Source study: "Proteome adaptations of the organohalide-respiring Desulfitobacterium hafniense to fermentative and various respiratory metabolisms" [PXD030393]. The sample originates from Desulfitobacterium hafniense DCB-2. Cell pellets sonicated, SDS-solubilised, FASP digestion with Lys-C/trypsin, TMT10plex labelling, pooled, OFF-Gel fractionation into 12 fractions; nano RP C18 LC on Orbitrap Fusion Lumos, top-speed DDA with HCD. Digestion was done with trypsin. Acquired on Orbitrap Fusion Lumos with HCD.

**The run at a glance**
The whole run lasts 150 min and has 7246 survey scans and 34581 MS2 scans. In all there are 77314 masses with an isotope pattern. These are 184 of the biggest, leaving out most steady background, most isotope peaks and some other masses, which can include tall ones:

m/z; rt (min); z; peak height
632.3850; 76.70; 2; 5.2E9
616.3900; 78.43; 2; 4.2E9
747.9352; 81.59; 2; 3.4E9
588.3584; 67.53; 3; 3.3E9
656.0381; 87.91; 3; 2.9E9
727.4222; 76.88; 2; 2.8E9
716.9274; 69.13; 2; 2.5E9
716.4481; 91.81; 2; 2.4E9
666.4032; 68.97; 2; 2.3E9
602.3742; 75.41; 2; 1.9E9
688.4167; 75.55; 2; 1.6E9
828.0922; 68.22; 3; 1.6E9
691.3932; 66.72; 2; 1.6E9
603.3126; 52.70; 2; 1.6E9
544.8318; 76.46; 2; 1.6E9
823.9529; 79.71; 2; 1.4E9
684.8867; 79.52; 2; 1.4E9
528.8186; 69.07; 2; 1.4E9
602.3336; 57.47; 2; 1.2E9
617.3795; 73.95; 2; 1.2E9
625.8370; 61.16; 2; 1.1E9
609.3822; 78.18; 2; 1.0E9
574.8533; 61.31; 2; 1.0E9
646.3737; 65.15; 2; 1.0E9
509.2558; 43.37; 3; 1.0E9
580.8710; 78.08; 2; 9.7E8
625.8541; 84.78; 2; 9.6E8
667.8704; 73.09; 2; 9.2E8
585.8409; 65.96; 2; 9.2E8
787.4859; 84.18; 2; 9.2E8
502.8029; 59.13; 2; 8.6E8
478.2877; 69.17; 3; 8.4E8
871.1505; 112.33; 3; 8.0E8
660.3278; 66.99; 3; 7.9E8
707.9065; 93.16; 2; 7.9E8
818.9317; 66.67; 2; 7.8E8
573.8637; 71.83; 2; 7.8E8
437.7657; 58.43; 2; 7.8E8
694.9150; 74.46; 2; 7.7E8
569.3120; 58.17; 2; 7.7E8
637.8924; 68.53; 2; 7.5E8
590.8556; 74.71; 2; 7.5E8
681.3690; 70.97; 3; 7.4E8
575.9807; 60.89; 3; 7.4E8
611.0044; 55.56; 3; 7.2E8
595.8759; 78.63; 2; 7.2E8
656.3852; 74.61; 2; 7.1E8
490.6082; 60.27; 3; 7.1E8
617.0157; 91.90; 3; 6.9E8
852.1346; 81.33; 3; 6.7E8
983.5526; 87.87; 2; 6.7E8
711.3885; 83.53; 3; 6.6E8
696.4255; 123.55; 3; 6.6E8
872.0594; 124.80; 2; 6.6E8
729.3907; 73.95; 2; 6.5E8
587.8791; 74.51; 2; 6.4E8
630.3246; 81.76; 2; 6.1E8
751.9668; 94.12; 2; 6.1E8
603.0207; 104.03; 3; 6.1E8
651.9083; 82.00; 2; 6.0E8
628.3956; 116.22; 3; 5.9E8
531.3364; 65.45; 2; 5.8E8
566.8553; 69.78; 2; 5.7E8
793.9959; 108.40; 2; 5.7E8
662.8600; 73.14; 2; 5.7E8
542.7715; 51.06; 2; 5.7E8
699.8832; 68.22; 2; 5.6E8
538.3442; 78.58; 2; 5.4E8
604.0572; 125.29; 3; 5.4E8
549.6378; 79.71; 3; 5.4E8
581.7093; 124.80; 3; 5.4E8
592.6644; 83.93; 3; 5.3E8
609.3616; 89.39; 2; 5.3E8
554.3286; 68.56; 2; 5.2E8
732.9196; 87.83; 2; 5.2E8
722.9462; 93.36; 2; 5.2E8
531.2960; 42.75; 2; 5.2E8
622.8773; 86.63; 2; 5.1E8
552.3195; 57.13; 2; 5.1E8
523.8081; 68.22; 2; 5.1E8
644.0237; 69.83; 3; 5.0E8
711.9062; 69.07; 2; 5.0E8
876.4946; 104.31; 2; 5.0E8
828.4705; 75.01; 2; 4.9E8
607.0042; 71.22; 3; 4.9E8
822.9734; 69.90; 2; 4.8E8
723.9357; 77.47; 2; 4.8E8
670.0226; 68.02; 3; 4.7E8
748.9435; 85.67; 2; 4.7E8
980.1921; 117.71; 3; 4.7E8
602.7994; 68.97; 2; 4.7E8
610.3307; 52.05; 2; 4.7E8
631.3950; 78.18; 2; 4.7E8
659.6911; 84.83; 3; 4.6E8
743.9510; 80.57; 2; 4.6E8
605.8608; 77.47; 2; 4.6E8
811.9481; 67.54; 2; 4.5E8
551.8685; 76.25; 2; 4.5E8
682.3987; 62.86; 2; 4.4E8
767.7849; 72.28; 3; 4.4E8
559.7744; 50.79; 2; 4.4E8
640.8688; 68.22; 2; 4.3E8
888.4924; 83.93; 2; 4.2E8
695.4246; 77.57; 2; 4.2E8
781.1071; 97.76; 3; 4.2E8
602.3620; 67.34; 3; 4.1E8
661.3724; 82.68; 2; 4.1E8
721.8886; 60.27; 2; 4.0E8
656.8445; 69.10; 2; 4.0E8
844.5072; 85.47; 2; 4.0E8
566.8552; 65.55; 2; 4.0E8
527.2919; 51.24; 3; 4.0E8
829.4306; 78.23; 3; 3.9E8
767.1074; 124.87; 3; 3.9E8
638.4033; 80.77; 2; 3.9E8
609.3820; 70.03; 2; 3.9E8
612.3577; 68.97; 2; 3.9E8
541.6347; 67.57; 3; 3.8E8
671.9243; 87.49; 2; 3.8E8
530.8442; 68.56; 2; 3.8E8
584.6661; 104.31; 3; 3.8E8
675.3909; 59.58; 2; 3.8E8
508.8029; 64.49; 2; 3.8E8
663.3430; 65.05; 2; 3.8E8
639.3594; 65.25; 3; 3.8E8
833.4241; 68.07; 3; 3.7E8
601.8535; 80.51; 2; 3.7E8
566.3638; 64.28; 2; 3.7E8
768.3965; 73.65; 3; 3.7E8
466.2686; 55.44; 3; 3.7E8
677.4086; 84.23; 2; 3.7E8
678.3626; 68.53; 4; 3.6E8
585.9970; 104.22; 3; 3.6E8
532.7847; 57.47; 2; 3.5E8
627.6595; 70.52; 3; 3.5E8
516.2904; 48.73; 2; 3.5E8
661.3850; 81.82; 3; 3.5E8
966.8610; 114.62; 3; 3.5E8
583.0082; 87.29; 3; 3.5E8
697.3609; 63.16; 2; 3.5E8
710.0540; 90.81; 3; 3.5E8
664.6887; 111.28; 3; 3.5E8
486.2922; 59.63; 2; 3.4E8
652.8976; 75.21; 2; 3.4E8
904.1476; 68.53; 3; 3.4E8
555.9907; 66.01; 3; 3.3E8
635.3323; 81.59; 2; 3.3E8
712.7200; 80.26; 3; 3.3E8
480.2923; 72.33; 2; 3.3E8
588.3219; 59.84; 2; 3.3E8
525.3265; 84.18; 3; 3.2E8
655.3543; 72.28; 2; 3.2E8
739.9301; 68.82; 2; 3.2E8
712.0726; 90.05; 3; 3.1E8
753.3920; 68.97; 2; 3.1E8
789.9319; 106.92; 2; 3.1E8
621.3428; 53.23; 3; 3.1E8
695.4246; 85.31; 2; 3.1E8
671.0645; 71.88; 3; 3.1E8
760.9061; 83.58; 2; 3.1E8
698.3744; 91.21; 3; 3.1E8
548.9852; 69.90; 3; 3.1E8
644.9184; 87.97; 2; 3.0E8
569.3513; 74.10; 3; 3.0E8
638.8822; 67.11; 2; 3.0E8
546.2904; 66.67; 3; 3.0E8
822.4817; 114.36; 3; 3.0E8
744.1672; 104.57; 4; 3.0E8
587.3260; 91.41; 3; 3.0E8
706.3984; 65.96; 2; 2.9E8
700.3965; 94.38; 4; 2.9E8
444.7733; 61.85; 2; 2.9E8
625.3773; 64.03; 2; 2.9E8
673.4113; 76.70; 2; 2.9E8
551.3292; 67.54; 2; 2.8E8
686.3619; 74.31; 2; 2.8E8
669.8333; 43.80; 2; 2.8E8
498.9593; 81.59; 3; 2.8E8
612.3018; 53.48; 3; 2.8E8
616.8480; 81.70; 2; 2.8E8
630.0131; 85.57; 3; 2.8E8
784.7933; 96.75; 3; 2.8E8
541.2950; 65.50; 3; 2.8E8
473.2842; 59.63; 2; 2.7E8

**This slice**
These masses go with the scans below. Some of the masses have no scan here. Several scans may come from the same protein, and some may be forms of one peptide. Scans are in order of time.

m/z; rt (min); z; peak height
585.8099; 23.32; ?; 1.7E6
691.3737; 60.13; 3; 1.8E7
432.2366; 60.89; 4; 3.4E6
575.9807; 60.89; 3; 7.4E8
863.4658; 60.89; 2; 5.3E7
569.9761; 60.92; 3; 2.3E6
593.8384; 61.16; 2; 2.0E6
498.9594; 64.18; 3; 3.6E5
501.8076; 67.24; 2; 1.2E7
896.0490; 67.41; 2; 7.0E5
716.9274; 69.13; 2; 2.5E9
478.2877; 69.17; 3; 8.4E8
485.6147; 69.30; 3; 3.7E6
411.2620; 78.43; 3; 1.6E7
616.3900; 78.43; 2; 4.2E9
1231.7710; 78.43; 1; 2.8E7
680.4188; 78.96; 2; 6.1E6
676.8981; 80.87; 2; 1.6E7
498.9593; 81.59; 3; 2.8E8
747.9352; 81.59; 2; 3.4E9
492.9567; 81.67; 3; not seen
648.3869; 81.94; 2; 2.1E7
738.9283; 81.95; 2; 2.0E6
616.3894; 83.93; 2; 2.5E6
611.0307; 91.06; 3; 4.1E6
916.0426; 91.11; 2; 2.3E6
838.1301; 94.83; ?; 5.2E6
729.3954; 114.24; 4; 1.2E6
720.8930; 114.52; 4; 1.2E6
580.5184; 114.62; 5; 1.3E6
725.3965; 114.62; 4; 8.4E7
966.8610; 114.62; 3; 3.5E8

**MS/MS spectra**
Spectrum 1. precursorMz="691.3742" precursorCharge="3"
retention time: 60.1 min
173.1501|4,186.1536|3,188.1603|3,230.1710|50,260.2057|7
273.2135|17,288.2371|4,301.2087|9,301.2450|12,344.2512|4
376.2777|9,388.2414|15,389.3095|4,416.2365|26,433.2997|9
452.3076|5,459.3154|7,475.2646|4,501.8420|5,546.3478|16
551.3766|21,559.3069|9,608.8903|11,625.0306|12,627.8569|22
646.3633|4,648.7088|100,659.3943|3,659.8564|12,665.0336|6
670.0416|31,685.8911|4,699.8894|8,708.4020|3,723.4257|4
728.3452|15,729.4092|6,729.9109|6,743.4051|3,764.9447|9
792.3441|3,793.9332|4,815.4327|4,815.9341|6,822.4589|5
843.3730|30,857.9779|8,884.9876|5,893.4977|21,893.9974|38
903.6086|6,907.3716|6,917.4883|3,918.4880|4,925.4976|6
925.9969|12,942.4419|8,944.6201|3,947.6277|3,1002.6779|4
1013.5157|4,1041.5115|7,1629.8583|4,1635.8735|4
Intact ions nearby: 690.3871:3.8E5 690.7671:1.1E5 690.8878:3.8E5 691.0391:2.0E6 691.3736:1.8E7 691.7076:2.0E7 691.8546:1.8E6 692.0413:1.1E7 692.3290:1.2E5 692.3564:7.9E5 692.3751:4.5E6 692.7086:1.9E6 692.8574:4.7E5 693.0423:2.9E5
Marked peaks:
cleaved tag 230.1710
a1 273.2135
b1 301.2087
y1 376.2777
a2 388.2414
b2 416.2365
y2-CH4SO 459.3154
y3-CH4SO 546.3478
p-CH4SO³⁺ 670.0416
b5-CH4SO 728.3452
b5 792.3441
b6-CH4SO 843.3730
y4-CH4SO 903.6086
b6 907.3716
b7-CH4SO 942.4419
y5-CH4SO 1002.6779
b8-CH4SO 1041.5115
Sequence: [+229.1629]-ADM[+15.9949]NDDVVK[+229.1629]SM[+15.9949]K[+229.1629] [highly likely]

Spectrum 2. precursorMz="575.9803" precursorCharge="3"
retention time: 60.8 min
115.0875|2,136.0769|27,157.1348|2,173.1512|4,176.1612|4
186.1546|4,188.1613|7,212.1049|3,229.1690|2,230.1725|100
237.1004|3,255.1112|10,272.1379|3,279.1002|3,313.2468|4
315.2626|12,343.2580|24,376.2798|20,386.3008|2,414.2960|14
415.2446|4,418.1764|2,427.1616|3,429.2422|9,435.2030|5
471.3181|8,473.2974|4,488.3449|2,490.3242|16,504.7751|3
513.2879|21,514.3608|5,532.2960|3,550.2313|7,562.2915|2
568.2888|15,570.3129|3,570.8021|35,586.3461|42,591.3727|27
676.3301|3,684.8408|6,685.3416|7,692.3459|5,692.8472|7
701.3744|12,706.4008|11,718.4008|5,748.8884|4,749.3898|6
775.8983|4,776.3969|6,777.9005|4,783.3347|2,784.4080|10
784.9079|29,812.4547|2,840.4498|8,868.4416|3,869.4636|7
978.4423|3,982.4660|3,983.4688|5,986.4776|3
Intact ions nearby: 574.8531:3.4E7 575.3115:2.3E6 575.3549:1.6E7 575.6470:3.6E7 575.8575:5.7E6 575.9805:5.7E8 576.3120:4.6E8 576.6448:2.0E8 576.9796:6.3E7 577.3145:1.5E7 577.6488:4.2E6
Marked peaks:
imm(Y) 136.0769
cleaved tag 230.1725
internal DR 272.1379
internal YD 279.1002
a1 315.2626
b1 343.2580
y1 376.2798
a2 386.3008
b2 414.2960
b6²⁺ 429.2422
internal DRY 435.2030
b3 471.3181
y2-NH3 473.2974
y2 490.3242
y6-NH3²⁺ 504.7751
y6²⁺ 513.2879
internal DDRY 550.2313
y7-NH3²⁺ 562.2915
b8²⁺ 568.2888
p-NH3³⁺ 570.3129
y7²⁺ 570.8021
b4 586.3461
y3 591.3727
y10²⁺ 692.3459
y10²⁺ isotope 692.8472
b5 701.3744
y4 706.4008
b6-NH3 840.4498
y5 869.4636
Sequence: [+229.1629]-LAGDDRYDTNK[+229.1629] [almost certain]

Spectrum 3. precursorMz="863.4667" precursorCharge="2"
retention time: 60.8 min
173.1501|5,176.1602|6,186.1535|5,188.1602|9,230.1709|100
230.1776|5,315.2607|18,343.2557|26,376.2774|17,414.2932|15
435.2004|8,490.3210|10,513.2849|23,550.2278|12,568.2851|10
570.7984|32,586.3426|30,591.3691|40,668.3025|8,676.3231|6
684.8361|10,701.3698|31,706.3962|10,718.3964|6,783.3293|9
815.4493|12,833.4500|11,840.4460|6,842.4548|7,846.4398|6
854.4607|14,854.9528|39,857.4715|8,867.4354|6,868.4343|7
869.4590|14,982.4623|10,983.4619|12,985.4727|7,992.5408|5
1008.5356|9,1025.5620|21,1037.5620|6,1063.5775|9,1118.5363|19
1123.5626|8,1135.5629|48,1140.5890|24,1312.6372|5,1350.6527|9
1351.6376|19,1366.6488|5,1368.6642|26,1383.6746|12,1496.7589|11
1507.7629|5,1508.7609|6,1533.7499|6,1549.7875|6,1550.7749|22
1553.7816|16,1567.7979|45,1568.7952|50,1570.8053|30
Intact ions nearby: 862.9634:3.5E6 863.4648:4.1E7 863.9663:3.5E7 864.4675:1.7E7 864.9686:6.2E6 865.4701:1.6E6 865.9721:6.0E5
The same neutral mass as scan 2, at another charge and at about the same time. Recurring here: that scan's b8²⁺, y1, y2, y3, y4, y5, y6²⁺ and y7²⁺.
Marked peaks:
cleaved tag 230.1709
a1 315.2607
b1 343.2557
y1 376.2774
b2 414.2932
internal DRY 435.2004
y2 490.3210
y6²⁺ 513.2849
internal DDRY 550.2278
b8²⁺ 568.2851
y7²⁺ 570.7984
b4 586.3426
y3 591.3691
b5 701.3698
y4 706.3962
b6-NH3 840.4460
p-H2O²⁺ 854.4607
p-NH3²⁺ 854.9528
b6 857.4715
y5 869.4590
y6-NH3 1008.5356
y6 1025.5620
b8-NH3 1118.5363
y7-NH3 1123.5626
b8 1135.5629
y7 1140.5890
y9 1312.6372
b10 1350.6527
y10-NH3 1366.6488
y10 1383.6746
Sequence: [+229.1629]-LAGDDRYDTNK[+229.1629] [almost certain]

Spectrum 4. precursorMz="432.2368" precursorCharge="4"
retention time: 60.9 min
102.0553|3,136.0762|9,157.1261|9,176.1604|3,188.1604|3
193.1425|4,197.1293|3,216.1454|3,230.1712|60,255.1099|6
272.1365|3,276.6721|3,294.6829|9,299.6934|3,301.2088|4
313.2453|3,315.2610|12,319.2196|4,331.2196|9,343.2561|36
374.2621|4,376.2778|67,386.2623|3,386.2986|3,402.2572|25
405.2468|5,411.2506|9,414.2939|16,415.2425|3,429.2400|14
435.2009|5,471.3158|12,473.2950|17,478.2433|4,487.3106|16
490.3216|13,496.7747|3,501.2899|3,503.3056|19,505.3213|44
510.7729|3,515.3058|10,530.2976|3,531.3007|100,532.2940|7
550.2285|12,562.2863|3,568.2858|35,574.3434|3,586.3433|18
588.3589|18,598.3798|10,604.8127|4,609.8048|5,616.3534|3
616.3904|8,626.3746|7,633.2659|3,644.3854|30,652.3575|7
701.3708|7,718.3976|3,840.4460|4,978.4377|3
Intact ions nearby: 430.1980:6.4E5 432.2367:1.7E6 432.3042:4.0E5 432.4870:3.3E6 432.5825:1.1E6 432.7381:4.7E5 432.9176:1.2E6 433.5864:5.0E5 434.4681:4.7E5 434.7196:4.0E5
The same neutral mass as scan 3, in a different charge state and at about the same time. Shared peaks include that scan's b1, b2, b4, b5, b8²⁺, y1 and y2.
Marked peaks:
imm(Y) 136.0762
cleaved tag 230.1712
a1 315.2610
b1 343.2561
y1 376.2778
a2 386.2986
b2 414.2939
b6²⁺ 429.2400
internal DRY 435.2009
b3 471.3158
y2-NH3 473.2950
y2 490.3216
b7²⁺ 510.7729
internal DDRY 550.2285
y7-NH3²⁺ 562.2863
b8²⁺ 568.2858
y3-NH3 574.3434
b4 586.3433
b9-H2O²⁺ 609.8048
b5 701.3708
b6-NH3 840.4460
Sequence: [+229.1629]-LAGDDRYDTNK[+229.1629] [almost certain]

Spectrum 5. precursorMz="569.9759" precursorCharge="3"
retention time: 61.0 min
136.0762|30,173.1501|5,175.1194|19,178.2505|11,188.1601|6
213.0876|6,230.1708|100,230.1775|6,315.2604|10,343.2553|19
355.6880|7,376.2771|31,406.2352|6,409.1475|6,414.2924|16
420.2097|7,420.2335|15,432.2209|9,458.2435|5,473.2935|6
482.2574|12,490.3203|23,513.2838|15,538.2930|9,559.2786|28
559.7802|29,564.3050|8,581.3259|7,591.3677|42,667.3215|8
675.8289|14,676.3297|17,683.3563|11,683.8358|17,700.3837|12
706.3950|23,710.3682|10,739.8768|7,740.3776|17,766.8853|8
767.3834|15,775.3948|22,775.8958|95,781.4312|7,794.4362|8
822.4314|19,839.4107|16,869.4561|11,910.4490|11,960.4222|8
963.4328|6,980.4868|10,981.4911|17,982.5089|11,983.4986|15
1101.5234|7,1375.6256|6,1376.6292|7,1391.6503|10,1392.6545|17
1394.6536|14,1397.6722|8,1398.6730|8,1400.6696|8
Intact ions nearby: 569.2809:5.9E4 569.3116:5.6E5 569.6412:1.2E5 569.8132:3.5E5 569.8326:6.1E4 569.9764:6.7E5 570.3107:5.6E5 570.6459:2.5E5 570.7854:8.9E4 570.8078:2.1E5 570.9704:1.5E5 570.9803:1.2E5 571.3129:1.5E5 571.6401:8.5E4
Marked peaks:
imm(Y) 136.0762
cleaved tag 230.1708
a1 315.2604
b1 343.2553
y1 376.2771
b2 414.2924
b6²⁺ 420.2335
y2-NH3 473.2935
y2 490.3203
y6²⁺ 513.2838
b8²⁺ 559.2786
b8²⁺ isotope 559.7802
p-NH3³⁺ 564.3050
y3 591.3677
b5 683.3563
y4 706.3950
b6-NH3 822.4314
y5 869.4561
Sequence: [+229.1629]-LAGDD[-18.0106]RYDTNK[+229.1629] [about even] / [+229.1629]-LAGD[-18.0106]DRYDTNK[+229.1629] [about even]
The site of the modification is ambiguous.

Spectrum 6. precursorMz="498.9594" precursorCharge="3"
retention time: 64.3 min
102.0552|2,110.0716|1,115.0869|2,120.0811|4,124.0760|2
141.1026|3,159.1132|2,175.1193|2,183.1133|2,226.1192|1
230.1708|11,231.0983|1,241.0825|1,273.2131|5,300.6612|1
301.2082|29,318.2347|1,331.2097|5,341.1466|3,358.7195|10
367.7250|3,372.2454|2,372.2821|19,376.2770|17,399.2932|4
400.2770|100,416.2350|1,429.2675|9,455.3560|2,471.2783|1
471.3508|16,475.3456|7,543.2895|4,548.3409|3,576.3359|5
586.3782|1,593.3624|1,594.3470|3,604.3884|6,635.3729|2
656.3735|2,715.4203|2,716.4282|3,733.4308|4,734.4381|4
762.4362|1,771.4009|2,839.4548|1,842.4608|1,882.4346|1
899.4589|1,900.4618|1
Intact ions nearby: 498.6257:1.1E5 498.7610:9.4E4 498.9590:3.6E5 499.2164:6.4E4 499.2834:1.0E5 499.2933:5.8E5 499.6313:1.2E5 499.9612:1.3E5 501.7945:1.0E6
Marked peaks:
imm(E) 102.0552
imm(F) 120.0811
cleaved tag 230.1708
a1 273.2131
b1 301.2082
b2 372.2454
y1 376.2770
b3 429.2675
y2 475.3456
a4 548.3409
b4 576.3359
y3-H2O 586.3782
y3 604.3884
y4-H2O 715.4203
y4 733.4308
a6 734.4381
b6 762.4362
Sequence: [+229.1629]-AAGFSVEEVK[+229.1629] [almost certain]

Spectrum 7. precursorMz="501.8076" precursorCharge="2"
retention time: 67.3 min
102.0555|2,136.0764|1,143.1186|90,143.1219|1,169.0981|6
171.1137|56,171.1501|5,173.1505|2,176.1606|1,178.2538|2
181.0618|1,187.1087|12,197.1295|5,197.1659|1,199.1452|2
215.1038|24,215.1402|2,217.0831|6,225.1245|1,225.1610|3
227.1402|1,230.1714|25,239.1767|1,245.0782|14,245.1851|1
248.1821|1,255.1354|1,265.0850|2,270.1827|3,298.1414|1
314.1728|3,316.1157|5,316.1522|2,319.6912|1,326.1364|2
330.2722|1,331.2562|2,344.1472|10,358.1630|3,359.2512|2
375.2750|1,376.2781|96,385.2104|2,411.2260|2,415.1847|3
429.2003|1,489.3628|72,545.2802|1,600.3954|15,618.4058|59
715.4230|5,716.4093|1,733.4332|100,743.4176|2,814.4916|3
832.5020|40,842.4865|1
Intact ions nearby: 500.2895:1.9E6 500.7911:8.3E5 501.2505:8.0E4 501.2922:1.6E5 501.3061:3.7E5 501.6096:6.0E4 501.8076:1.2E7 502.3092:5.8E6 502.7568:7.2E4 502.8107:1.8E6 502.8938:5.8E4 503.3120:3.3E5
Marked peaks:
imm(E) 102.0555
a2 143.1186
b2 171.1137
internal VV-CO 171.1501
internal VD-CO 187.1087
internal VV 199.1452
internal VD 215.1038
internal DE-CO 217.0831
cleaved tag 230.1714
internal DE 245.0782
b3 270.1827
internal VVD 314.1728
internal VDE-H2O 326.1364
internal VDE 344.1472
internal DEL 358.1630
y1-NH3 359.2512
y1 376.2781
b4 385.2104
y2 489.3628
y3-H2O 600.3954
y3 618.4058
y4-H2O 715.4230
y4-NH3 716.4093
y4 733.4332
y5-H2O 814.4916
y5 832.5020
Sequence: AVVDELK[+229.1629] [almost certain]

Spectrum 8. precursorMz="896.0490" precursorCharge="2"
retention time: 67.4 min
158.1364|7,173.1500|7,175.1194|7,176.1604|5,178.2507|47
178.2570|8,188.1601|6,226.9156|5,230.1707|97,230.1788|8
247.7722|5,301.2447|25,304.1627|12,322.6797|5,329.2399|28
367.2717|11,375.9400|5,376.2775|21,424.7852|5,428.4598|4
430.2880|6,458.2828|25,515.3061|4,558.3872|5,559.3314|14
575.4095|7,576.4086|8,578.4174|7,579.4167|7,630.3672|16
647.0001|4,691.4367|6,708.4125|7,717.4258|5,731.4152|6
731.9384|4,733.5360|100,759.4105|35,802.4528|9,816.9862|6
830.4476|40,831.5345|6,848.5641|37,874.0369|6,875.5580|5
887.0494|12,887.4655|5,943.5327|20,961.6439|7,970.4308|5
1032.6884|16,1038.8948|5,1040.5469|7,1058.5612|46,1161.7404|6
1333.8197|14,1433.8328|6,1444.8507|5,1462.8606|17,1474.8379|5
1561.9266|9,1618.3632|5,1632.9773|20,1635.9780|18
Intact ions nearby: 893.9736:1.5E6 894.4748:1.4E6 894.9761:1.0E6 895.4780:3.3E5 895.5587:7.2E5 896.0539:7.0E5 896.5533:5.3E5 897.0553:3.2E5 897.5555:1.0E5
Marked peaks:
cleaved tag 230.1707
a1 301.2447
b1 329.2399
y1 376.2775
a2 430.2880
b2 458.2828
b3 559.3314
b4 630.3672
b9²⁺ 708.4125
a5 731.4152
y9²⁺ 731.9384
y2 733.5360
b5 759.4105
a6 802.4528
b6 830.4476
y3-NH3 831.5345
y3 848.5641
p-H2O²⁺ 887.0494
b7 943.5327
y4 961.6439
y5 1032.6884
b8-H2O 1040.5469
b8 1058.5612
y6 1161.7404
y8 1333.8197
y9-H2O 1444.8507
y9 1462.8606
Sequence: [+229.1629]-VETAEAIN[+0.9840]K[+229.1629]K[+229.1629] [almost certain]

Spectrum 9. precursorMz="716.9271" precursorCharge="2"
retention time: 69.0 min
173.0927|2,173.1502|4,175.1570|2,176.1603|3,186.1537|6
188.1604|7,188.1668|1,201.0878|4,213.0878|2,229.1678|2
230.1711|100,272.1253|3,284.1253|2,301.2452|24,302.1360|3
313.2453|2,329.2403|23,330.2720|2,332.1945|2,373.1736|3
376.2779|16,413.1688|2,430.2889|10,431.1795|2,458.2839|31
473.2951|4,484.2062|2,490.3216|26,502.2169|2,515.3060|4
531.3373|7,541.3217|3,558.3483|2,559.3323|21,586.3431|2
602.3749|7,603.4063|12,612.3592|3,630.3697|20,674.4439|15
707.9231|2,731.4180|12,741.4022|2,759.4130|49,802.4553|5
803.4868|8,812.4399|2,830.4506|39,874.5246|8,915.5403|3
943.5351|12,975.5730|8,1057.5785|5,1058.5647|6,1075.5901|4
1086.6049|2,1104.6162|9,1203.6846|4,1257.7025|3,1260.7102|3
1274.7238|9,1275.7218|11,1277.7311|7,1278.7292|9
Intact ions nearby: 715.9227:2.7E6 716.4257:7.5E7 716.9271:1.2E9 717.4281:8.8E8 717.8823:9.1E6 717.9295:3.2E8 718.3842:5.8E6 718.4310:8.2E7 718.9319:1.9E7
Compared with scan 8, the neutral mass is about 358.24 Da lighter. Recurring here: scan 8's b1, b2, b3, b4, b5, b6, b7 and y1. Shifted by that mass: scan 8's y3 to 490.3216 (y2 here), y4 to 603.4063 (y3 here), y5 to 674.4439 (y4 here), y6 to 803.4868 (y5 here), y8 to 975.5730 (y7 here).
Marked peaks:
internal TA 173.0927
internal AE 201.0878
cleaved tag 230.1711
internal AEA 272.1253
internal ETA-H2O 284.1253
a1 301.2452
internal ETA 302.1360
b1 329.2403
internal TAEA 373.1736
y1 376.2779
a2 430.2889
internal ETAE 431.1795
b2 458.2839
y2-NH3 473.2951
y2 490.3216
a3 531.3373
b3-H2O 541.3217
b3 559.3323
a4 602.3749
y3 603.4063
b4-H2O 612.3592
b4 630.3697
y4 674.4439
p-H2O²⁺ 707.9231
a5 731.4180
b5-H2O 741.4022
b5 759.4130
a6 802.4553
y5 803.4868
b6-H2O 812.4399
b6 830.4506
y6 874.5246
a7 915.5403
b7 943.5351
y7 975.5730
b8 1057.5785
y8-H2O 1086.6049
y8 1104.6162
Sequence: [+229.1629]-VETAEAINK[+229.1629] [almost certain]

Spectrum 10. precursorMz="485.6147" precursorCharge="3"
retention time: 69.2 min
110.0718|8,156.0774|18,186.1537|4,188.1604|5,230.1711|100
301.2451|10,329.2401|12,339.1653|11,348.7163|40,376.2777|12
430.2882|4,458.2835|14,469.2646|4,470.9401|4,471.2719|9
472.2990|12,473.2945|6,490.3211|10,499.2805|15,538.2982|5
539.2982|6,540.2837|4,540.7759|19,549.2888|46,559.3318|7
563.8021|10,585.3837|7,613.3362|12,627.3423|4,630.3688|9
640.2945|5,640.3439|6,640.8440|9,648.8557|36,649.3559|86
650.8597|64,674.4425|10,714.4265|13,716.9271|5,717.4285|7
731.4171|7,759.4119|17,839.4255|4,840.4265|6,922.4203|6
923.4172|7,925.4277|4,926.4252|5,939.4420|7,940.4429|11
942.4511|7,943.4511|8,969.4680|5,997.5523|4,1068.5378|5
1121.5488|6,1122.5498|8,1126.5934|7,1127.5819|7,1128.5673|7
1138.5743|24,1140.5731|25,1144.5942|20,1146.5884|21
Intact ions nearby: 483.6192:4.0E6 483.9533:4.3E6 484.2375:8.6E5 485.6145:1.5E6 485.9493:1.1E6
Marked peaks:
cleaved tag 230.1711
a1 301.2451
b1 329.2401
y1 376.2777
a2 430.2882
b2 458.2835
y2-NH3 473.2945
y2 490.3211
y7²⁺ 499.2805
b3 559.3318
y8²⁺ 563.8021
b4 630.3688
y4 674.4425
y7 997.5523
y8 1126.5934
Sequence: [+229.1629]-VETAEAINK[+229.1629] and a sodium ion in place of a proton (+21.982 Da), position not fixed by the fragments [about even]

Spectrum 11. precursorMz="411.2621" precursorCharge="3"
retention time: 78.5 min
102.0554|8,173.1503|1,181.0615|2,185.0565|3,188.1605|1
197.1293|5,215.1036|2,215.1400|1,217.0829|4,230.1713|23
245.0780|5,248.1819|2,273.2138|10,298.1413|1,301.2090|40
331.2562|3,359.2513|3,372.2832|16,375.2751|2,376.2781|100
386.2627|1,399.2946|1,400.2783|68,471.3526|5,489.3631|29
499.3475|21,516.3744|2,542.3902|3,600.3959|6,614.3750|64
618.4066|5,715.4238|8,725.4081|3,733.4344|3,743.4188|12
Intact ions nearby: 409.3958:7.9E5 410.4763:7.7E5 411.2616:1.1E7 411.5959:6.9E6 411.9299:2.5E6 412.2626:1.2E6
Compared with scan 7, this peptide measures about 229.16 Da heavier. The peaks in common include scan 7's y1, y2, y3 and y4. Moved by the same mass: that scan's b2 to 400.2783, b3 to 499.3475, b4 to 614.3750.
Marked peaks:
imm(E) 102.0554
internal VD 215.1036
internal DE-CO 217.0829
cleaved tag 230.1713
internal DE 245.0780
a1 273.2138
b1 301.2090
y1-NH3 359.2513
a2 372.2832
y1 376.2781
b2 400.2783
a3 471.3526
y2 489.3631
b3 499.3475
y3-H2O 600.3959
b4 614.3750
y3 618.4066
y4-H2O 715.4238
b5-H2O 725.4081
y4 733.4344
b5 743.4188
Sequence: [+229.1629]-AVVDELK[+229.1629] [almost certain]

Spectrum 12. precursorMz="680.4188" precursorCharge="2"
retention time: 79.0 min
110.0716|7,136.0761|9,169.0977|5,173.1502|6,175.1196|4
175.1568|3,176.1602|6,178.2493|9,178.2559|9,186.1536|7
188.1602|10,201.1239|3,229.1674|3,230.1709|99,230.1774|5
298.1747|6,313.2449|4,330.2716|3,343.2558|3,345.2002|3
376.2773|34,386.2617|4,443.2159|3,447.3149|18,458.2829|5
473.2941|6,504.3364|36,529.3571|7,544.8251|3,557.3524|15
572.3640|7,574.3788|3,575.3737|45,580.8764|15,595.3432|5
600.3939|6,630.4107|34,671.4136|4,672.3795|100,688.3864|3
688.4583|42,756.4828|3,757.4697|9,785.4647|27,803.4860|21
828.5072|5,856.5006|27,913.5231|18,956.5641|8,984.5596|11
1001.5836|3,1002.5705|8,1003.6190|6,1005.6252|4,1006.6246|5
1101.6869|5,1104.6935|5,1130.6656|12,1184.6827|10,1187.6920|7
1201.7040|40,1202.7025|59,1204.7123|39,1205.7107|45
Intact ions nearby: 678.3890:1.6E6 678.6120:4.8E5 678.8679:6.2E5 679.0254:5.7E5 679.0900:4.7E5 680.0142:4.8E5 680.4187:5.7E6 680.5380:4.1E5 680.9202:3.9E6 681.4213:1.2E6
Marked peaks:
cleaved tag 230.1709
y1 376.2773
y2 447.3149
y3 504.3364
a2 529.3571
b2 557.3524
y4 575.3737
p-H2O²⁺ 671.4136
b3 672.3795
y5 688.4583
a4 757.4697
b4 785.4647
y6 803.4860
a5 828.5072
b5 856.5006
b6 913.5231
a7 956.5641
b7 984.5596
Sequence: [+229.1629]-VK[+100.0160]DIAGAK[+229.1629] [highly likely]

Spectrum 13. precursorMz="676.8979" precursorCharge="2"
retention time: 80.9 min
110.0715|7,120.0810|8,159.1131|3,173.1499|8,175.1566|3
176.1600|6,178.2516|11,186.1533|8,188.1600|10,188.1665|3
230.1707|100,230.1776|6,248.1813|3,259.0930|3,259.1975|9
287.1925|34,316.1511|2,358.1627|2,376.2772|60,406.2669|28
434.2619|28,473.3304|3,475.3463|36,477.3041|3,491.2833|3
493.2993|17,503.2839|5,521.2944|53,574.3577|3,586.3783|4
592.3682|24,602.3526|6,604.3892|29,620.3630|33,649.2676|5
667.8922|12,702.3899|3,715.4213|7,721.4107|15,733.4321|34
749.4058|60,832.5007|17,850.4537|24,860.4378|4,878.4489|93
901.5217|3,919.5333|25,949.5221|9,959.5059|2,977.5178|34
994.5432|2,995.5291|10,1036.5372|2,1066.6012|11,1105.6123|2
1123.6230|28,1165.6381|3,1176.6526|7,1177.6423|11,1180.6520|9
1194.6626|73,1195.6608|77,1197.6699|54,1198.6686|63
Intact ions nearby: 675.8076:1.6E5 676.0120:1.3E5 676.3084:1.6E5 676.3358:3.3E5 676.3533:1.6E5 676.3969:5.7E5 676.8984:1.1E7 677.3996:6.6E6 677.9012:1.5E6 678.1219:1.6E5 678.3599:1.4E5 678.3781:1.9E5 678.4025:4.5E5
Against scan 6, the neutral mass is about 142.08 Da lighter. Shared peaks include scan 6's y1, y2, y3 and y4. Moved by the same mass: scan 6's b3 to 287.1925 (b1 here), b4 to 434.2619 (b2 here), b6 to 620.3630 (b4 here).
Marked peaks:
imm(F) 120.0810
cleaved tag 230.1707
internal EE 259.0930
a1 259.1975
b1 287.1925
internal SVE 316.1511
internal VEE 358.1627
y1 376.2772
a2 406.2669
b2 434.2619
y2 475.3463
a3 493.2993
b3-H2O 503.2839
b3 521.2944
y3-H2O 586.3783
a4 592.3682
b4-H2O 602.3526
y3 604.3892
b4 620.3630
p-H2O²⁺ 667.8922
y4-H2O 715.4213
a5 721.4107
y4 733.4321
b5 749.4058
y5 832.5007
a6 850.4537
b6-H2O 860.4378
b6 878.4489
y6-H2O 901.5217
y6 919.5333
a7 949.5221
b7-H2O 959.5059
b7 977.5178
y7 1066.6012
Sequence: [+229.1629]-GFSVEEVK[+229.1629] [almost certain]

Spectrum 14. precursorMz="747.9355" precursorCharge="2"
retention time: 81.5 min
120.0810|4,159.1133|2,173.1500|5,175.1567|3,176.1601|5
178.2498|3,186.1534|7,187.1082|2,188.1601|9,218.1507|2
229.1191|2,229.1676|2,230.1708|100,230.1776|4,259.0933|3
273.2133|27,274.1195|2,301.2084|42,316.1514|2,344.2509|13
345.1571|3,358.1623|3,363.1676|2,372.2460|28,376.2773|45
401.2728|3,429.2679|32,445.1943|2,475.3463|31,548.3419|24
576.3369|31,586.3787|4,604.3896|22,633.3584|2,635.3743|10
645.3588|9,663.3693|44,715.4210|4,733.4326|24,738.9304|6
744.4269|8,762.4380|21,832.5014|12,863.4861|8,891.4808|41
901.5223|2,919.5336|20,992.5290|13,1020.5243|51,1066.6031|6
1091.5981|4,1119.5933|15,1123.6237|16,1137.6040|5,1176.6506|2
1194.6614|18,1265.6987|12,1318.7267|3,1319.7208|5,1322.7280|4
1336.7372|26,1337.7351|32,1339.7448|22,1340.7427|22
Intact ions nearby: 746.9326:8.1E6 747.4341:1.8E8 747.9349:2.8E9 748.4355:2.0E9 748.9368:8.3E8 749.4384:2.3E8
The same neutral mass as scan 6, at another charge, but 17 min later. Recurring here: that scan's b2, b3, b4, b6, y1, y2, y3 and y4.
Marked peaks:
imm(F) 120.0810
internal SV-CO 159.1133
internal SV 187.1082
internal VE 229.1191
cleaved tag 230.1708
internal EE 259.0933
a1 273.2133
b1 301.2084
internal SVE 316.1514
a2 344.2509
internal VEE 358.1623
internal AGFS 363.1676
b2 372.2460
y1 376.2773
a3 401.2728
b3 429.2679
internal SVEE 445.1943
y2 475.3463
a4 548.3419
b4 576.3369
y3-H2O 586.3787
y3 604.3896
a5 635.3743
b5-H2O 645.3588
b5 663.3693
y4-H2O 715.4210
y4 733.4326
p-H2O²⁺ 738.9304
b6-H2O 744.4269
b6 762.4380
y5 832.5014
a7 863.4861
b7 891.4808
y6-H2O 901.5223
y6 919.5336
a8 992.5290
b8 1020.5243
y7 1066.6031
a9 1091.5981
b9 1119.5933
y8 1123.6237
y9-H2O 1176.6506
y9 1194.6614
Sequence: [+229.1629]-AAGFSVEEVK[+229.1629] [almost certain]

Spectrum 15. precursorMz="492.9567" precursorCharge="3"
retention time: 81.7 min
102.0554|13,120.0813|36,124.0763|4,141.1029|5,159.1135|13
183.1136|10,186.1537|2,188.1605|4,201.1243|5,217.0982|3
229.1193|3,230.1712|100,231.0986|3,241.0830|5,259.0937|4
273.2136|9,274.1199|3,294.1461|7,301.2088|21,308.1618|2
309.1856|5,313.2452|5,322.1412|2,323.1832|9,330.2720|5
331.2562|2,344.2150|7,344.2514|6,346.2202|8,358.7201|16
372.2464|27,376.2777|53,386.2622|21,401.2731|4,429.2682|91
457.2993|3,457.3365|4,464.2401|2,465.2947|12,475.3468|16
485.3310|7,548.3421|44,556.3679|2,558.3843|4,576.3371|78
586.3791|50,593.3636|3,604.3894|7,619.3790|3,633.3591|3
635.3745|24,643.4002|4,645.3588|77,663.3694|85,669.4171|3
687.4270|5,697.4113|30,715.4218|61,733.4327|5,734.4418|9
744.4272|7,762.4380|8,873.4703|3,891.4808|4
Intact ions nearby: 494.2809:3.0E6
Compared with scan 6, the neutral mass is about 18.01 Da lighter. Shared peaks include scan 6's b1, b2, b3, b4, b6, y1 and y2. Shifted by that mass: scan 6's y3 to 586.3791, y4 to 715.4218.
Marked peaks:
imm(E) 102.0554
imm(F) 120.0813
internal VE-CO 201.1243
internal VE 229.1193
cleaved tag 230.1712
internal EE[-18.0106] 241.0830
a1 273.2136
b1 301.2088
a2 344.2514
b2 372.2464
y1 376.2777
a3 401.2731
b3 429.2682
y2-H2O 457.3365
y2 475.3468
a4 548.3421
b4 576.3371
y3 586.3791
a5 635.3745
b5-H2O 645.3588
b5 663.3694
y4-H2O 697.4113
y4 715.4218
a6 734.4418
b6-H2O 744.4272
b6 762.4380
b7-H2O 873.4703
b7 891.4808
Sequence: [+229.1629]-AAGFSVEE[-18.0106]VK[+229.1629] [about even] / [+229.1629]-AAGFSVE[-18.0106]EVK[+229.1629] [about even]
The site of the modification is ambiguous.

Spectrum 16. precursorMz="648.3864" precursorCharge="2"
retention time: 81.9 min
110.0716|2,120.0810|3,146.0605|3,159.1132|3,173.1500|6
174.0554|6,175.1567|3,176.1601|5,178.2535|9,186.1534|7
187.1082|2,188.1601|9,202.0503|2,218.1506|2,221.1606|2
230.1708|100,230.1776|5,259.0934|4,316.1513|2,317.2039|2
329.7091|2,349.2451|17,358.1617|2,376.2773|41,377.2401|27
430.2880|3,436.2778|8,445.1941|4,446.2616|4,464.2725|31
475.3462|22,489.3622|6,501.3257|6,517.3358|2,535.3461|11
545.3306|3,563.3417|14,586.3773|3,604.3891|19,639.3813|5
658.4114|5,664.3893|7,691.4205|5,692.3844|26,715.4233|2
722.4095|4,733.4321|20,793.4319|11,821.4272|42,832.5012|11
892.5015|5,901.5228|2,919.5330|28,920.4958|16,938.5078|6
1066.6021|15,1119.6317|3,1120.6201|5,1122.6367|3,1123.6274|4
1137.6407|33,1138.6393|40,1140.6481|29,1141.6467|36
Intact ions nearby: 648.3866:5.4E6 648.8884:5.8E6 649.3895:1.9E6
Against scan 13, the neutral mass is about 57.02 Da lighter. Recurring here: that scan's y1, y2, y3, y4, y5 and y6. Moved by the same mass: that scan's b2 to 377.2401 (b1 here), b3 to 464.2725 (b2 here), b4 to 563.3417 (b3 here), b5 to 692.3844 (b4 here), b6 to 821.4272 (b5 here).
Marked peaks:
imm(F) 120.0810
internal SV-CO 159.1132
internal SV 187.1082
cleaved tag 230.1708
internal EE 259.0934
internal SVE 316.1513
a1 349.2451
internal VEE 358.1617
y1 376.2773
b1 377.2401
a2 436.2778
internal SVEE 445.1941
b2-H2O 446.2616
b2 464.2725
y2 475.3462
a3 535.3461
b3-H2O 545.3306
b3 563.3417
y3-H2O 586.3773
y3 604.3891
p-H2O²⁺ 639.3813
a4 664.3893
b4 692.3844
y4-H2O 715.4233
y4 733.4321
a5 793.4319
b5 821.4272
y5 832.5012
a6 892.5015
y6-H2O 901.5228
y6 919.5330
b6 920.4958
Sequence: [+229.1629]-FSVEEVK[+229.1629] [almost certain]

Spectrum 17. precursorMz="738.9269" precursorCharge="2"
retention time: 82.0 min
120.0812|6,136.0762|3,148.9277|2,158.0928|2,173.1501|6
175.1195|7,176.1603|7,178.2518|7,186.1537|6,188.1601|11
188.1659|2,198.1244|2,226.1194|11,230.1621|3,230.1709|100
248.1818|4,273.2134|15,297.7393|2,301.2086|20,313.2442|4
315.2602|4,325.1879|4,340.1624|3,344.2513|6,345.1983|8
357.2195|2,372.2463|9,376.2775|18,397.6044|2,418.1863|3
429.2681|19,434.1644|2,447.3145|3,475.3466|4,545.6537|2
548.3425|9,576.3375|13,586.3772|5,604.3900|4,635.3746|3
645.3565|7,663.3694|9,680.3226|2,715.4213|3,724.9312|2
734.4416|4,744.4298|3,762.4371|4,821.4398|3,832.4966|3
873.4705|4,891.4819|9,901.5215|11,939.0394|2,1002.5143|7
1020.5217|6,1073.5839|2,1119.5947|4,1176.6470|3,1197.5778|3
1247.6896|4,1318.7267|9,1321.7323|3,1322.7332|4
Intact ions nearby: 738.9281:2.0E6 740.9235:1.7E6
Relative to scan 6, the neutral mass is about 18.02 Da lighter. The peaks in common include that scan's b1, b2, b3, b4, b6, y1, y2 and y3. Shifted by that mass: scan 6's y4 to 715.4213.
Marked peaks:
imm(F) 120.0812
cleaved tag 230.1709
a1 273.2134
b1 301.2086
a2 344.2513
b2 372.2463
y1 376.2775
b3 429.2681
y2 475.3466
a4 548.3425
b4 576.3375
y3-H2O 586.3772
y3 604.3900
a5 635.3746
b5-H2O 645.3565
b5 663.3694
y4 715.4213
a6 734.4416
b6-H2O 744.4298
b6 762.4371
b7 873.4705
y6 901.5215
b8 1002.5143
y9 1176.6470
Sequence: [+229.1629]-AAGFSVE[-18.0106]EVK[+229.1629] [about even] / [+229.1629]-AAGFSVEE[-18.0106]VK[+229.1629] [less likely]
The site of the modification is ambiguous.

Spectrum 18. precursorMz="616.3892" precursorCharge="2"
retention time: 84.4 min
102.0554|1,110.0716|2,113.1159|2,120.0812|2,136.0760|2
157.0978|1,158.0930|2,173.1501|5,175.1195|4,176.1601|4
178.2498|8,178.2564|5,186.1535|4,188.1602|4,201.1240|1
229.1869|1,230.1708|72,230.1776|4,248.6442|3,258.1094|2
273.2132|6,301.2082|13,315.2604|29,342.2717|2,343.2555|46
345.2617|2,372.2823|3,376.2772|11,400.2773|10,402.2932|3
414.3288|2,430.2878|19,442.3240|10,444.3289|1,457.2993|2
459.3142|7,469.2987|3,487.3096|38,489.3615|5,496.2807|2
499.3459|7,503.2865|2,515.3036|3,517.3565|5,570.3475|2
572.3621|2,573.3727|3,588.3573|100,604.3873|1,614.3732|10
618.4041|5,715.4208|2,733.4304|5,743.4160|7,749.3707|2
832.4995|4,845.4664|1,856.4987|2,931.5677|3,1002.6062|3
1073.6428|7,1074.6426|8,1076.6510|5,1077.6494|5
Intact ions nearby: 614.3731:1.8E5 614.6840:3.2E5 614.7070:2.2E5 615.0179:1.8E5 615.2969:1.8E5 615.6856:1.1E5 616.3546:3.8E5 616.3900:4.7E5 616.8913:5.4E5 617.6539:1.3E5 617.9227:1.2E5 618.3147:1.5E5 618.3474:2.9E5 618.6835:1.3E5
Same neutral mass as scan 11, at another charge, but 6 min later. Recurring here: that scan's b2, b3, b4, b5, y1, y2, y3 and y4.
Marked peaks:
imm(E) 102.0554
cleaved tag 230.1708
a1 273.2132
b1 301.2082
a2 372.2823
y1 376.2772
b2 400.2773
y2 489.3615
b3 499.3459
b4 614.3732
y3 618.4041
y4-H2O 715.4208
y4 733.4304
b5 743.4160
y5 832.4995
b6 856.4987
y6 931.5677
Sequence: [+229.1629]-AVVDELK[+229.1629] [almost certain]

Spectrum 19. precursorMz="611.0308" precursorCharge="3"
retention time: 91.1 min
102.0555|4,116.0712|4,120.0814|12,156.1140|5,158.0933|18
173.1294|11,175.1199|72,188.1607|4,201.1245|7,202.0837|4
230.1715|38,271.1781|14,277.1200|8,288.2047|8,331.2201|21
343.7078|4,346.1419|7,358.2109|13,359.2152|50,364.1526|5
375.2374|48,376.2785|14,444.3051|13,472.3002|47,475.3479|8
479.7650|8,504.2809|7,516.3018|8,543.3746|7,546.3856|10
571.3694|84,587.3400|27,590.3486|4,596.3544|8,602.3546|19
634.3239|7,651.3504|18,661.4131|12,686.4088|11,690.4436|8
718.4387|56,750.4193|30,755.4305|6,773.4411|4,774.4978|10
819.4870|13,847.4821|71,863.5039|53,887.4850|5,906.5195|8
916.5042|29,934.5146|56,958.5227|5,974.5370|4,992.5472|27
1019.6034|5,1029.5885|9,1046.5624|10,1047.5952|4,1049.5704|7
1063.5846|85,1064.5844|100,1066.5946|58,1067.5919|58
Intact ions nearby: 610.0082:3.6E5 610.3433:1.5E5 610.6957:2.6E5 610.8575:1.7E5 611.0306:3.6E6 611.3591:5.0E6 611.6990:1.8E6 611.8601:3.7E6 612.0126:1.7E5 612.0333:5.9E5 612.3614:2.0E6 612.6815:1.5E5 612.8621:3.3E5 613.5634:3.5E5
Marked peaks:
cleaved tag 230.1715
y1 376.2785
y2 475.3479
b4 516.3018
y3 546.3856
b5 587.3400
y4 661.4131
b6 686.4088
b7-H2O 755.4305
b7 773.4411
y5 774.4978
b8 887.4850
b9 958.5227
Sequence: [+229.1629]-GGTAAVSNAVIDAVK[+229.1629] [highly likely]

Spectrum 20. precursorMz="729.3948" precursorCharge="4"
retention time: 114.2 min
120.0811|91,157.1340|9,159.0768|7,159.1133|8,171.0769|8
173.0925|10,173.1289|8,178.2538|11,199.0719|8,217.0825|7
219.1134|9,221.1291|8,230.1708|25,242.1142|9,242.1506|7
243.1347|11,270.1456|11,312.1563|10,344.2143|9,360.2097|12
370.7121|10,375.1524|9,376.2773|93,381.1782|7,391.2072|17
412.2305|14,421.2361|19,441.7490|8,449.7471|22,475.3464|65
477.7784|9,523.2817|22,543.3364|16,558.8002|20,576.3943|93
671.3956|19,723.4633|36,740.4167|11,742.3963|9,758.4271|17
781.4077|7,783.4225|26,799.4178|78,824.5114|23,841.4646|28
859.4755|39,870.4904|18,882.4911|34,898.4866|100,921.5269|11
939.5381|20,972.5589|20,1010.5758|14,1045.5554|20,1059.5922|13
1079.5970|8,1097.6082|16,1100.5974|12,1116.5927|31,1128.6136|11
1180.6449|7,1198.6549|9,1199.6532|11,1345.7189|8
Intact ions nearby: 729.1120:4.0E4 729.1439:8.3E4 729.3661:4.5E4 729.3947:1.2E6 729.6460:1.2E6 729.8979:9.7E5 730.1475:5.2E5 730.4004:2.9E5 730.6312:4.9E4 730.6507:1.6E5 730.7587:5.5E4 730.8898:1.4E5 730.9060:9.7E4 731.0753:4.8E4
Marked peaks:
imm(F) 120.0811
internal TG 159.0768
internal TA 173.0925
internal ES-H2O 199.0719
internal ES 217.0825
internal FA 219.1134
cleaved tag 230.1708
internal LE 243.1347
b1 344.2143
internal TSAD 375.1524
y1 376.2773
y2 475.3464
y3 576.3943
y4 723.4633
b5 742.3963
b6-H2O 781.4077
b6 799.4178
y5 824.5114
a7 870.4904
b7 898.4866
y6-H2O 921.5269
y6 939.5381
y7 1010.5758
b8 1045.5554
y8-H2O 1079.5970
y8 1097.6082
b9 1116.5927
y20-H2O²⁺ 1128.6136
y9-H2O 1180.6449
y9 1198.6549
y9 isotope 1199.6532
Sequence: [+229.1629]-NPP[+15.9949]STGVFALESVTATSADTFTVK[+229.1629] [less likely] / [+229.1629]-NP[+15.9949]PSTGVFALESVTATSADTFTVK[+229.1629] [less likely]
The site of the modification is ambiguous.

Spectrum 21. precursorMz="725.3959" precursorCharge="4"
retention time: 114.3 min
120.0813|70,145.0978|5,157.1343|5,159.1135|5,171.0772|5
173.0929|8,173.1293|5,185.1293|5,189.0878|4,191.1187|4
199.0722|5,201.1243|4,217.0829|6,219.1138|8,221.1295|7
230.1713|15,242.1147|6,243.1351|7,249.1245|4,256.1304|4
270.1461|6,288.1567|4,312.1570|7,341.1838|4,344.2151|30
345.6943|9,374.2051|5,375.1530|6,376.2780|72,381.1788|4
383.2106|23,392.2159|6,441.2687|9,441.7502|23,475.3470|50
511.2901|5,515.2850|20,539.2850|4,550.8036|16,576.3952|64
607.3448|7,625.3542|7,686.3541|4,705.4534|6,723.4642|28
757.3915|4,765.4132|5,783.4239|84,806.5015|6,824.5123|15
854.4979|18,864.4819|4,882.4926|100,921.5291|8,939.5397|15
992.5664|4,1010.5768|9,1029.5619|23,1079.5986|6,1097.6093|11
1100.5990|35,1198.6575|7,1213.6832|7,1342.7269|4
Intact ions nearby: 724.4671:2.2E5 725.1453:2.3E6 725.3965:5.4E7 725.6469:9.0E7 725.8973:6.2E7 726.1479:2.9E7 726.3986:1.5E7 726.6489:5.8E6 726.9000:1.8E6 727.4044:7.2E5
Marked peaks:
imm(F) 120.0813
internal TA-CO 145.0978
internal AL-CO 157.1343
internal ST-H2O 171.0772
internal TA 173.0929
internal VT-CO 173.1293
internal AL 185.1293
internal ST 189.0878
internal FA-CO 191.1187
internal ES-H2O 199.0722
internal VT 201.1243
internal ES 217.0829
internal FA 219.1138
internal TF-CO 221.1295
cleaved tag 230.1713
internal LE 243.1351
internal TF 249.1245
internal SVT-H2O 270.1461
internal SVT 288.1567
b1 344.2151
internal TSAD 375.1530
y1 376.2780
b2 441.2687
y2 475.3470
internal PPSTGV 539.2850
y3 576.3952
b4-H2O 607.3448
b4 625.3542
y4-H2O 705.4534
y4 723.4642
b6-H2O 765.4132
b6 783.4239
y5-H2O 806.5015
y5 824.5123
a7 854.4979
b7-H2O 864.4819
b7 882.4926
y6-H2O 921.5291
y6 939.5397
y7-H2O 992.5664
y7 1010.5768
b8 1029.5619
y8-H2O 1079.5986
y8 1097.6093
b9 1100.5990
y9 1198.6575
b10 1213.6832
b11 1342.7269
Sequence: [+229.1629]-NPPSTGVFALESVTATSADTFTVK[+229.1629] [almost certain]

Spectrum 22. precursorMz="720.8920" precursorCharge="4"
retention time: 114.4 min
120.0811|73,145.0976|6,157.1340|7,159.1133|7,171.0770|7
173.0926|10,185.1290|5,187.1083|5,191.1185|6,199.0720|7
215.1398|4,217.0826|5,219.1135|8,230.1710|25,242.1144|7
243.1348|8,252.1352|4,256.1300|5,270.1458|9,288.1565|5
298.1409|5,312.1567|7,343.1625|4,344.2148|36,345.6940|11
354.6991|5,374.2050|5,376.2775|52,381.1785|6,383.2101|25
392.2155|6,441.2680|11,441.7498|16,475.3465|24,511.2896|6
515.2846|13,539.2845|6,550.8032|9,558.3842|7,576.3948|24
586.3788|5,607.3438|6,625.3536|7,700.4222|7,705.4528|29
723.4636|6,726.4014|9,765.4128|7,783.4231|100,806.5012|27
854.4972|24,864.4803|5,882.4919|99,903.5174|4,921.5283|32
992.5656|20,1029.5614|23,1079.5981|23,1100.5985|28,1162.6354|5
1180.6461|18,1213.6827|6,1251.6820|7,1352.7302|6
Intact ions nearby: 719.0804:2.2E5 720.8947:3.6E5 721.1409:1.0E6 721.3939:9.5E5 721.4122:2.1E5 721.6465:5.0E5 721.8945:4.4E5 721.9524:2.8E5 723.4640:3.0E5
Marked peaks: none made
Sequence: not identified

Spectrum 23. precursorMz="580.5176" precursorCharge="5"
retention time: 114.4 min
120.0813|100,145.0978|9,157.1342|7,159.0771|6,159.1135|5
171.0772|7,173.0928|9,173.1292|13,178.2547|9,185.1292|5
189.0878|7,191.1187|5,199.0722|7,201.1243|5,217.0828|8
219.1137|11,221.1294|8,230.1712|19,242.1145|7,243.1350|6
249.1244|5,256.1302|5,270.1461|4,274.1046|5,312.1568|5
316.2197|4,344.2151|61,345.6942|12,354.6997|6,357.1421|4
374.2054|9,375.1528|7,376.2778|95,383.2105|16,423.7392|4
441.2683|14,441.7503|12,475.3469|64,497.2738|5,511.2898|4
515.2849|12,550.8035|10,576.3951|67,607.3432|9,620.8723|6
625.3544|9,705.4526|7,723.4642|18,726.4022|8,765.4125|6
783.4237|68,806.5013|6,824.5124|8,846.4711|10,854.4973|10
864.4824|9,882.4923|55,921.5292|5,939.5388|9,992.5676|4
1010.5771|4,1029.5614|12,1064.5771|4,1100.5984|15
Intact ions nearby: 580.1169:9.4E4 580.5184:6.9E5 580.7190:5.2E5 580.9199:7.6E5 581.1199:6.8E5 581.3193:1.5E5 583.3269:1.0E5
The same neutral mass as scan 21, at another charge and at about the same time. Shared peaks include that scan's b9, y1, y2, y3, y4, y5, y6 and y7.
Marked peaks:
imm(F) 120.0813
internal TA-CO 145.0978
internal AL-CO 157.1342
internal TG 159.0771
internal ST-H2O 171.0772
internal TA 173.0928
internal VT-CO 173.1292
internal AL 185.1292
internal ST 189.0878
internal FA-CO 191.1187
internal ES-H2O 199.0722
internal VT 201.1243
internal ES 217.0828
internal FA 219.1137
internal TF-CO 221.1294
cleaved tag 230.1712
internal LE 243.1350
internal TF 249.1244
internal SAD 274.1046
a1 316.2197
b1 344.2151
internal TSAD 375.1528
y1 376.2778
b2 441.2683
y2 475.3469
y7-NH3²⁺ 497.2738
y3 576.3951
b4-H2O 607.3432
b4 625.3544
y4-H2O 705.4526
y4 723.4642
b5 726.4022
b6-H2O 765.4125
b6 783.4237
y5-H2O 806.5013
y5 824.5124
a7 854.4973
b7-H2O 864.4824
b7 882.4923
y6-H2O 921.5292
y6 939.5388
y7-H2O 992.5676
y7 1010.5771
b8 1029.5614
b9 1100.5984
Sequence: [+229.1629]-NPPSTGVFALESVTATSADTFTVK[+229.1629] [almost certain]

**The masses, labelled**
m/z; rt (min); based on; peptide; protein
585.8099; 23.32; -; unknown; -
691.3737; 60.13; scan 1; [+229.1629]-ADM[+15.9949]NDDVVK[+229.1629]SM[+15.9949]K[+229.1629]; Putative cell wall binding repeat 2-containing protein (B8FWI6)
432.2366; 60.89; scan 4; [+229.1629]-LAGDDRYDTNK[+229.1629]; Putative cell wall binding repeat 2-containing protein (B8FWI6)
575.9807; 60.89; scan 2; [+229.1629]-LAGDDRYDTNK[+229.1629]; Putative cell wall binding repeat 2-containing protein (B8FWI6)
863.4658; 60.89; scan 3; [+229.1629]-LAGDDRYDTNK[+229.1629]; Putative cell wall binding repeat 2-containing protein (B8FWI6)
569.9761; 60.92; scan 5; [+229.1629]-LAGDD[-18.0106]RYDTNK[+229.1629] (site uncertain); Putative cell wall binding repeat 2-containing protein (B8FWI6)
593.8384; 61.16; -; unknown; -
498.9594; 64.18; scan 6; [+229.1629]-AAGFSVEEVK[+229.1629]; Putative cell wall binding repeat 2-containing protein (B8FWI6)
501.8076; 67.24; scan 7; AVVDELK[+229.1629]; Putative cell wall binding repeat 2-containing protein (B8FWI6)
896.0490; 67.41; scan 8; [+229.1629]-VETAEAIN[+0.9840]K[+229.1629]K[+229.1629]; Putative cell wall binding repeat 2-containing protein (B8FWI6)
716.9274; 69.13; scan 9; [+229.1629]-VETAEAINK[+229.1629]; Putative cell wall binding repeat 2-containing protein (B8FWI6)
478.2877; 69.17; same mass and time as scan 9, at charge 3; [+229.1629]-VETAEAINK[+229.1629]; Putative cell wall binding repeat 2-containing protein (B8FWI6)
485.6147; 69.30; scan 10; [+229.1629]-VETAEAINK[+229.1629], carrying a sodium ion in place of a proton (+21.982 Da) at an undetermined site (only a guess); Putative cell wall binding repeat 2-containing protein (B8FWI6), if the peptide is right
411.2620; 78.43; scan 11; [+229.1629]-AVVDELK[+229.1629]; Putative cell wall binding repeat 2-containing protein (B8FWI6)
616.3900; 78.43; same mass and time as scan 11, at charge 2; [+229.1629]-AVVDELK[+229.1629]; Putative cell wall binding repeat 2-containing protein (B8FWI6)
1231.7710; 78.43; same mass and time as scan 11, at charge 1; [+229.1629]-AVVDELK[+229.1629]; Putative cell wall binding repeat 2-containing protein (B8FWI6)
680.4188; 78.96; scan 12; [+229.1629]-VK[+100.0160]DIAGAK[+229.1629]; Putative cell wall binding repeat 2-containing protein (B8FWI6)
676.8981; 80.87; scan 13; [+229.1629]-GFSVEEVK[+229.1629]; Putative cell wall binding repeat 2-containing protein (B8FWI6)
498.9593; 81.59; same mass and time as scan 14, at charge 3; [+229.1629]-AAGFSVEEVK[+229.1629]; Putative cell wall binding repeat 2-containing protein (B8FWI6)
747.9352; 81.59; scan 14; [+229.1629]-AAGFSVEEVK[+229.1629]; Putative cell wall binding repeat 2-containing protein (B8FWI6)
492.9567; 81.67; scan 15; [+229.1629]-AAGFSVEE[-18.0106]VK[+229.1629] (site uncertain); Putative cell wall binding repeat 2-containing protein (B8FWI6)
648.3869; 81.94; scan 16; [+229.1629]-FSVEEVK[+229.1629]; Putative cell wall binding repeat 2-containing protein (B8FWI6)
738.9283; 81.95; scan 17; [+229.1629]-AAGFSVE[-18.0106]EVK[+229.1629] (site uncertain); Putative cell wall binding repeat 2-containing protein (B8FWI6)
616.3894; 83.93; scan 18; [+229.1629]-AVVDELK[+229.1629]; Putative cell wall binding repeat 2-containing protein (B8FWI6)
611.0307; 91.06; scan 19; [+229.1629]-GGTAAVSNAVIDAVK[+229.1629]; Putative cell wall binding repeat 2-containing protein (B8FWI6)
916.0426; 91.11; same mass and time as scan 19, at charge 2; [+229.1629]-GGTAAVSNAVIDAVK[+229.1629]; Putative cell wall binding repeat 2-containing protein (B8FWI6)
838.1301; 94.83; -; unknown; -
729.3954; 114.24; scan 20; [+229.1629]-NPP[+15.9949]STGVFALESVTATSADTFTVK[+229.1629] (only a guess); Putative cell wall binding repeat 2-containing protein (B8FWI6), if the peptide is right
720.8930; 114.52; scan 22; unknown; -
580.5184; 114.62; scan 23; [+229.1629]-NPPSTGVFALESVTATSADTFTVK[+229.1629]; Putative cell wall binding repeat 2-containing protein (B8FWI6)
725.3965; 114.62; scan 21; [+229.1629]-NPPSTGVFALESVTATSADTFTVK[+229.1629]; Putative cell wall binding repeat 2-containing protein (B8FWI6)
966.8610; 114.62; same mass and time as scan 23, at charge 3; [+229.1629]-NPPSTGVFALESVTATSADTFTVK[+229.1629]; Putative cell wall binding repeat 2-containing protein (B8FWI6)

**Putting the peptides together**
- Scans 1, 2, 3, 4, 5, 6, 7, 8, 9, 11, 12, 13, 14, 15, 16, 17, 18, 19, 21 and 23: 11 peptides of Putative cell wall binding repeat 2-containing protein (Dhaf_4483, B8FWI6). These scans cover residues 90-101, 118-134, 139-148, 205-212, 214-224 and 288-326 of its 1135 residues. Scans 10 and 20 may belong here too.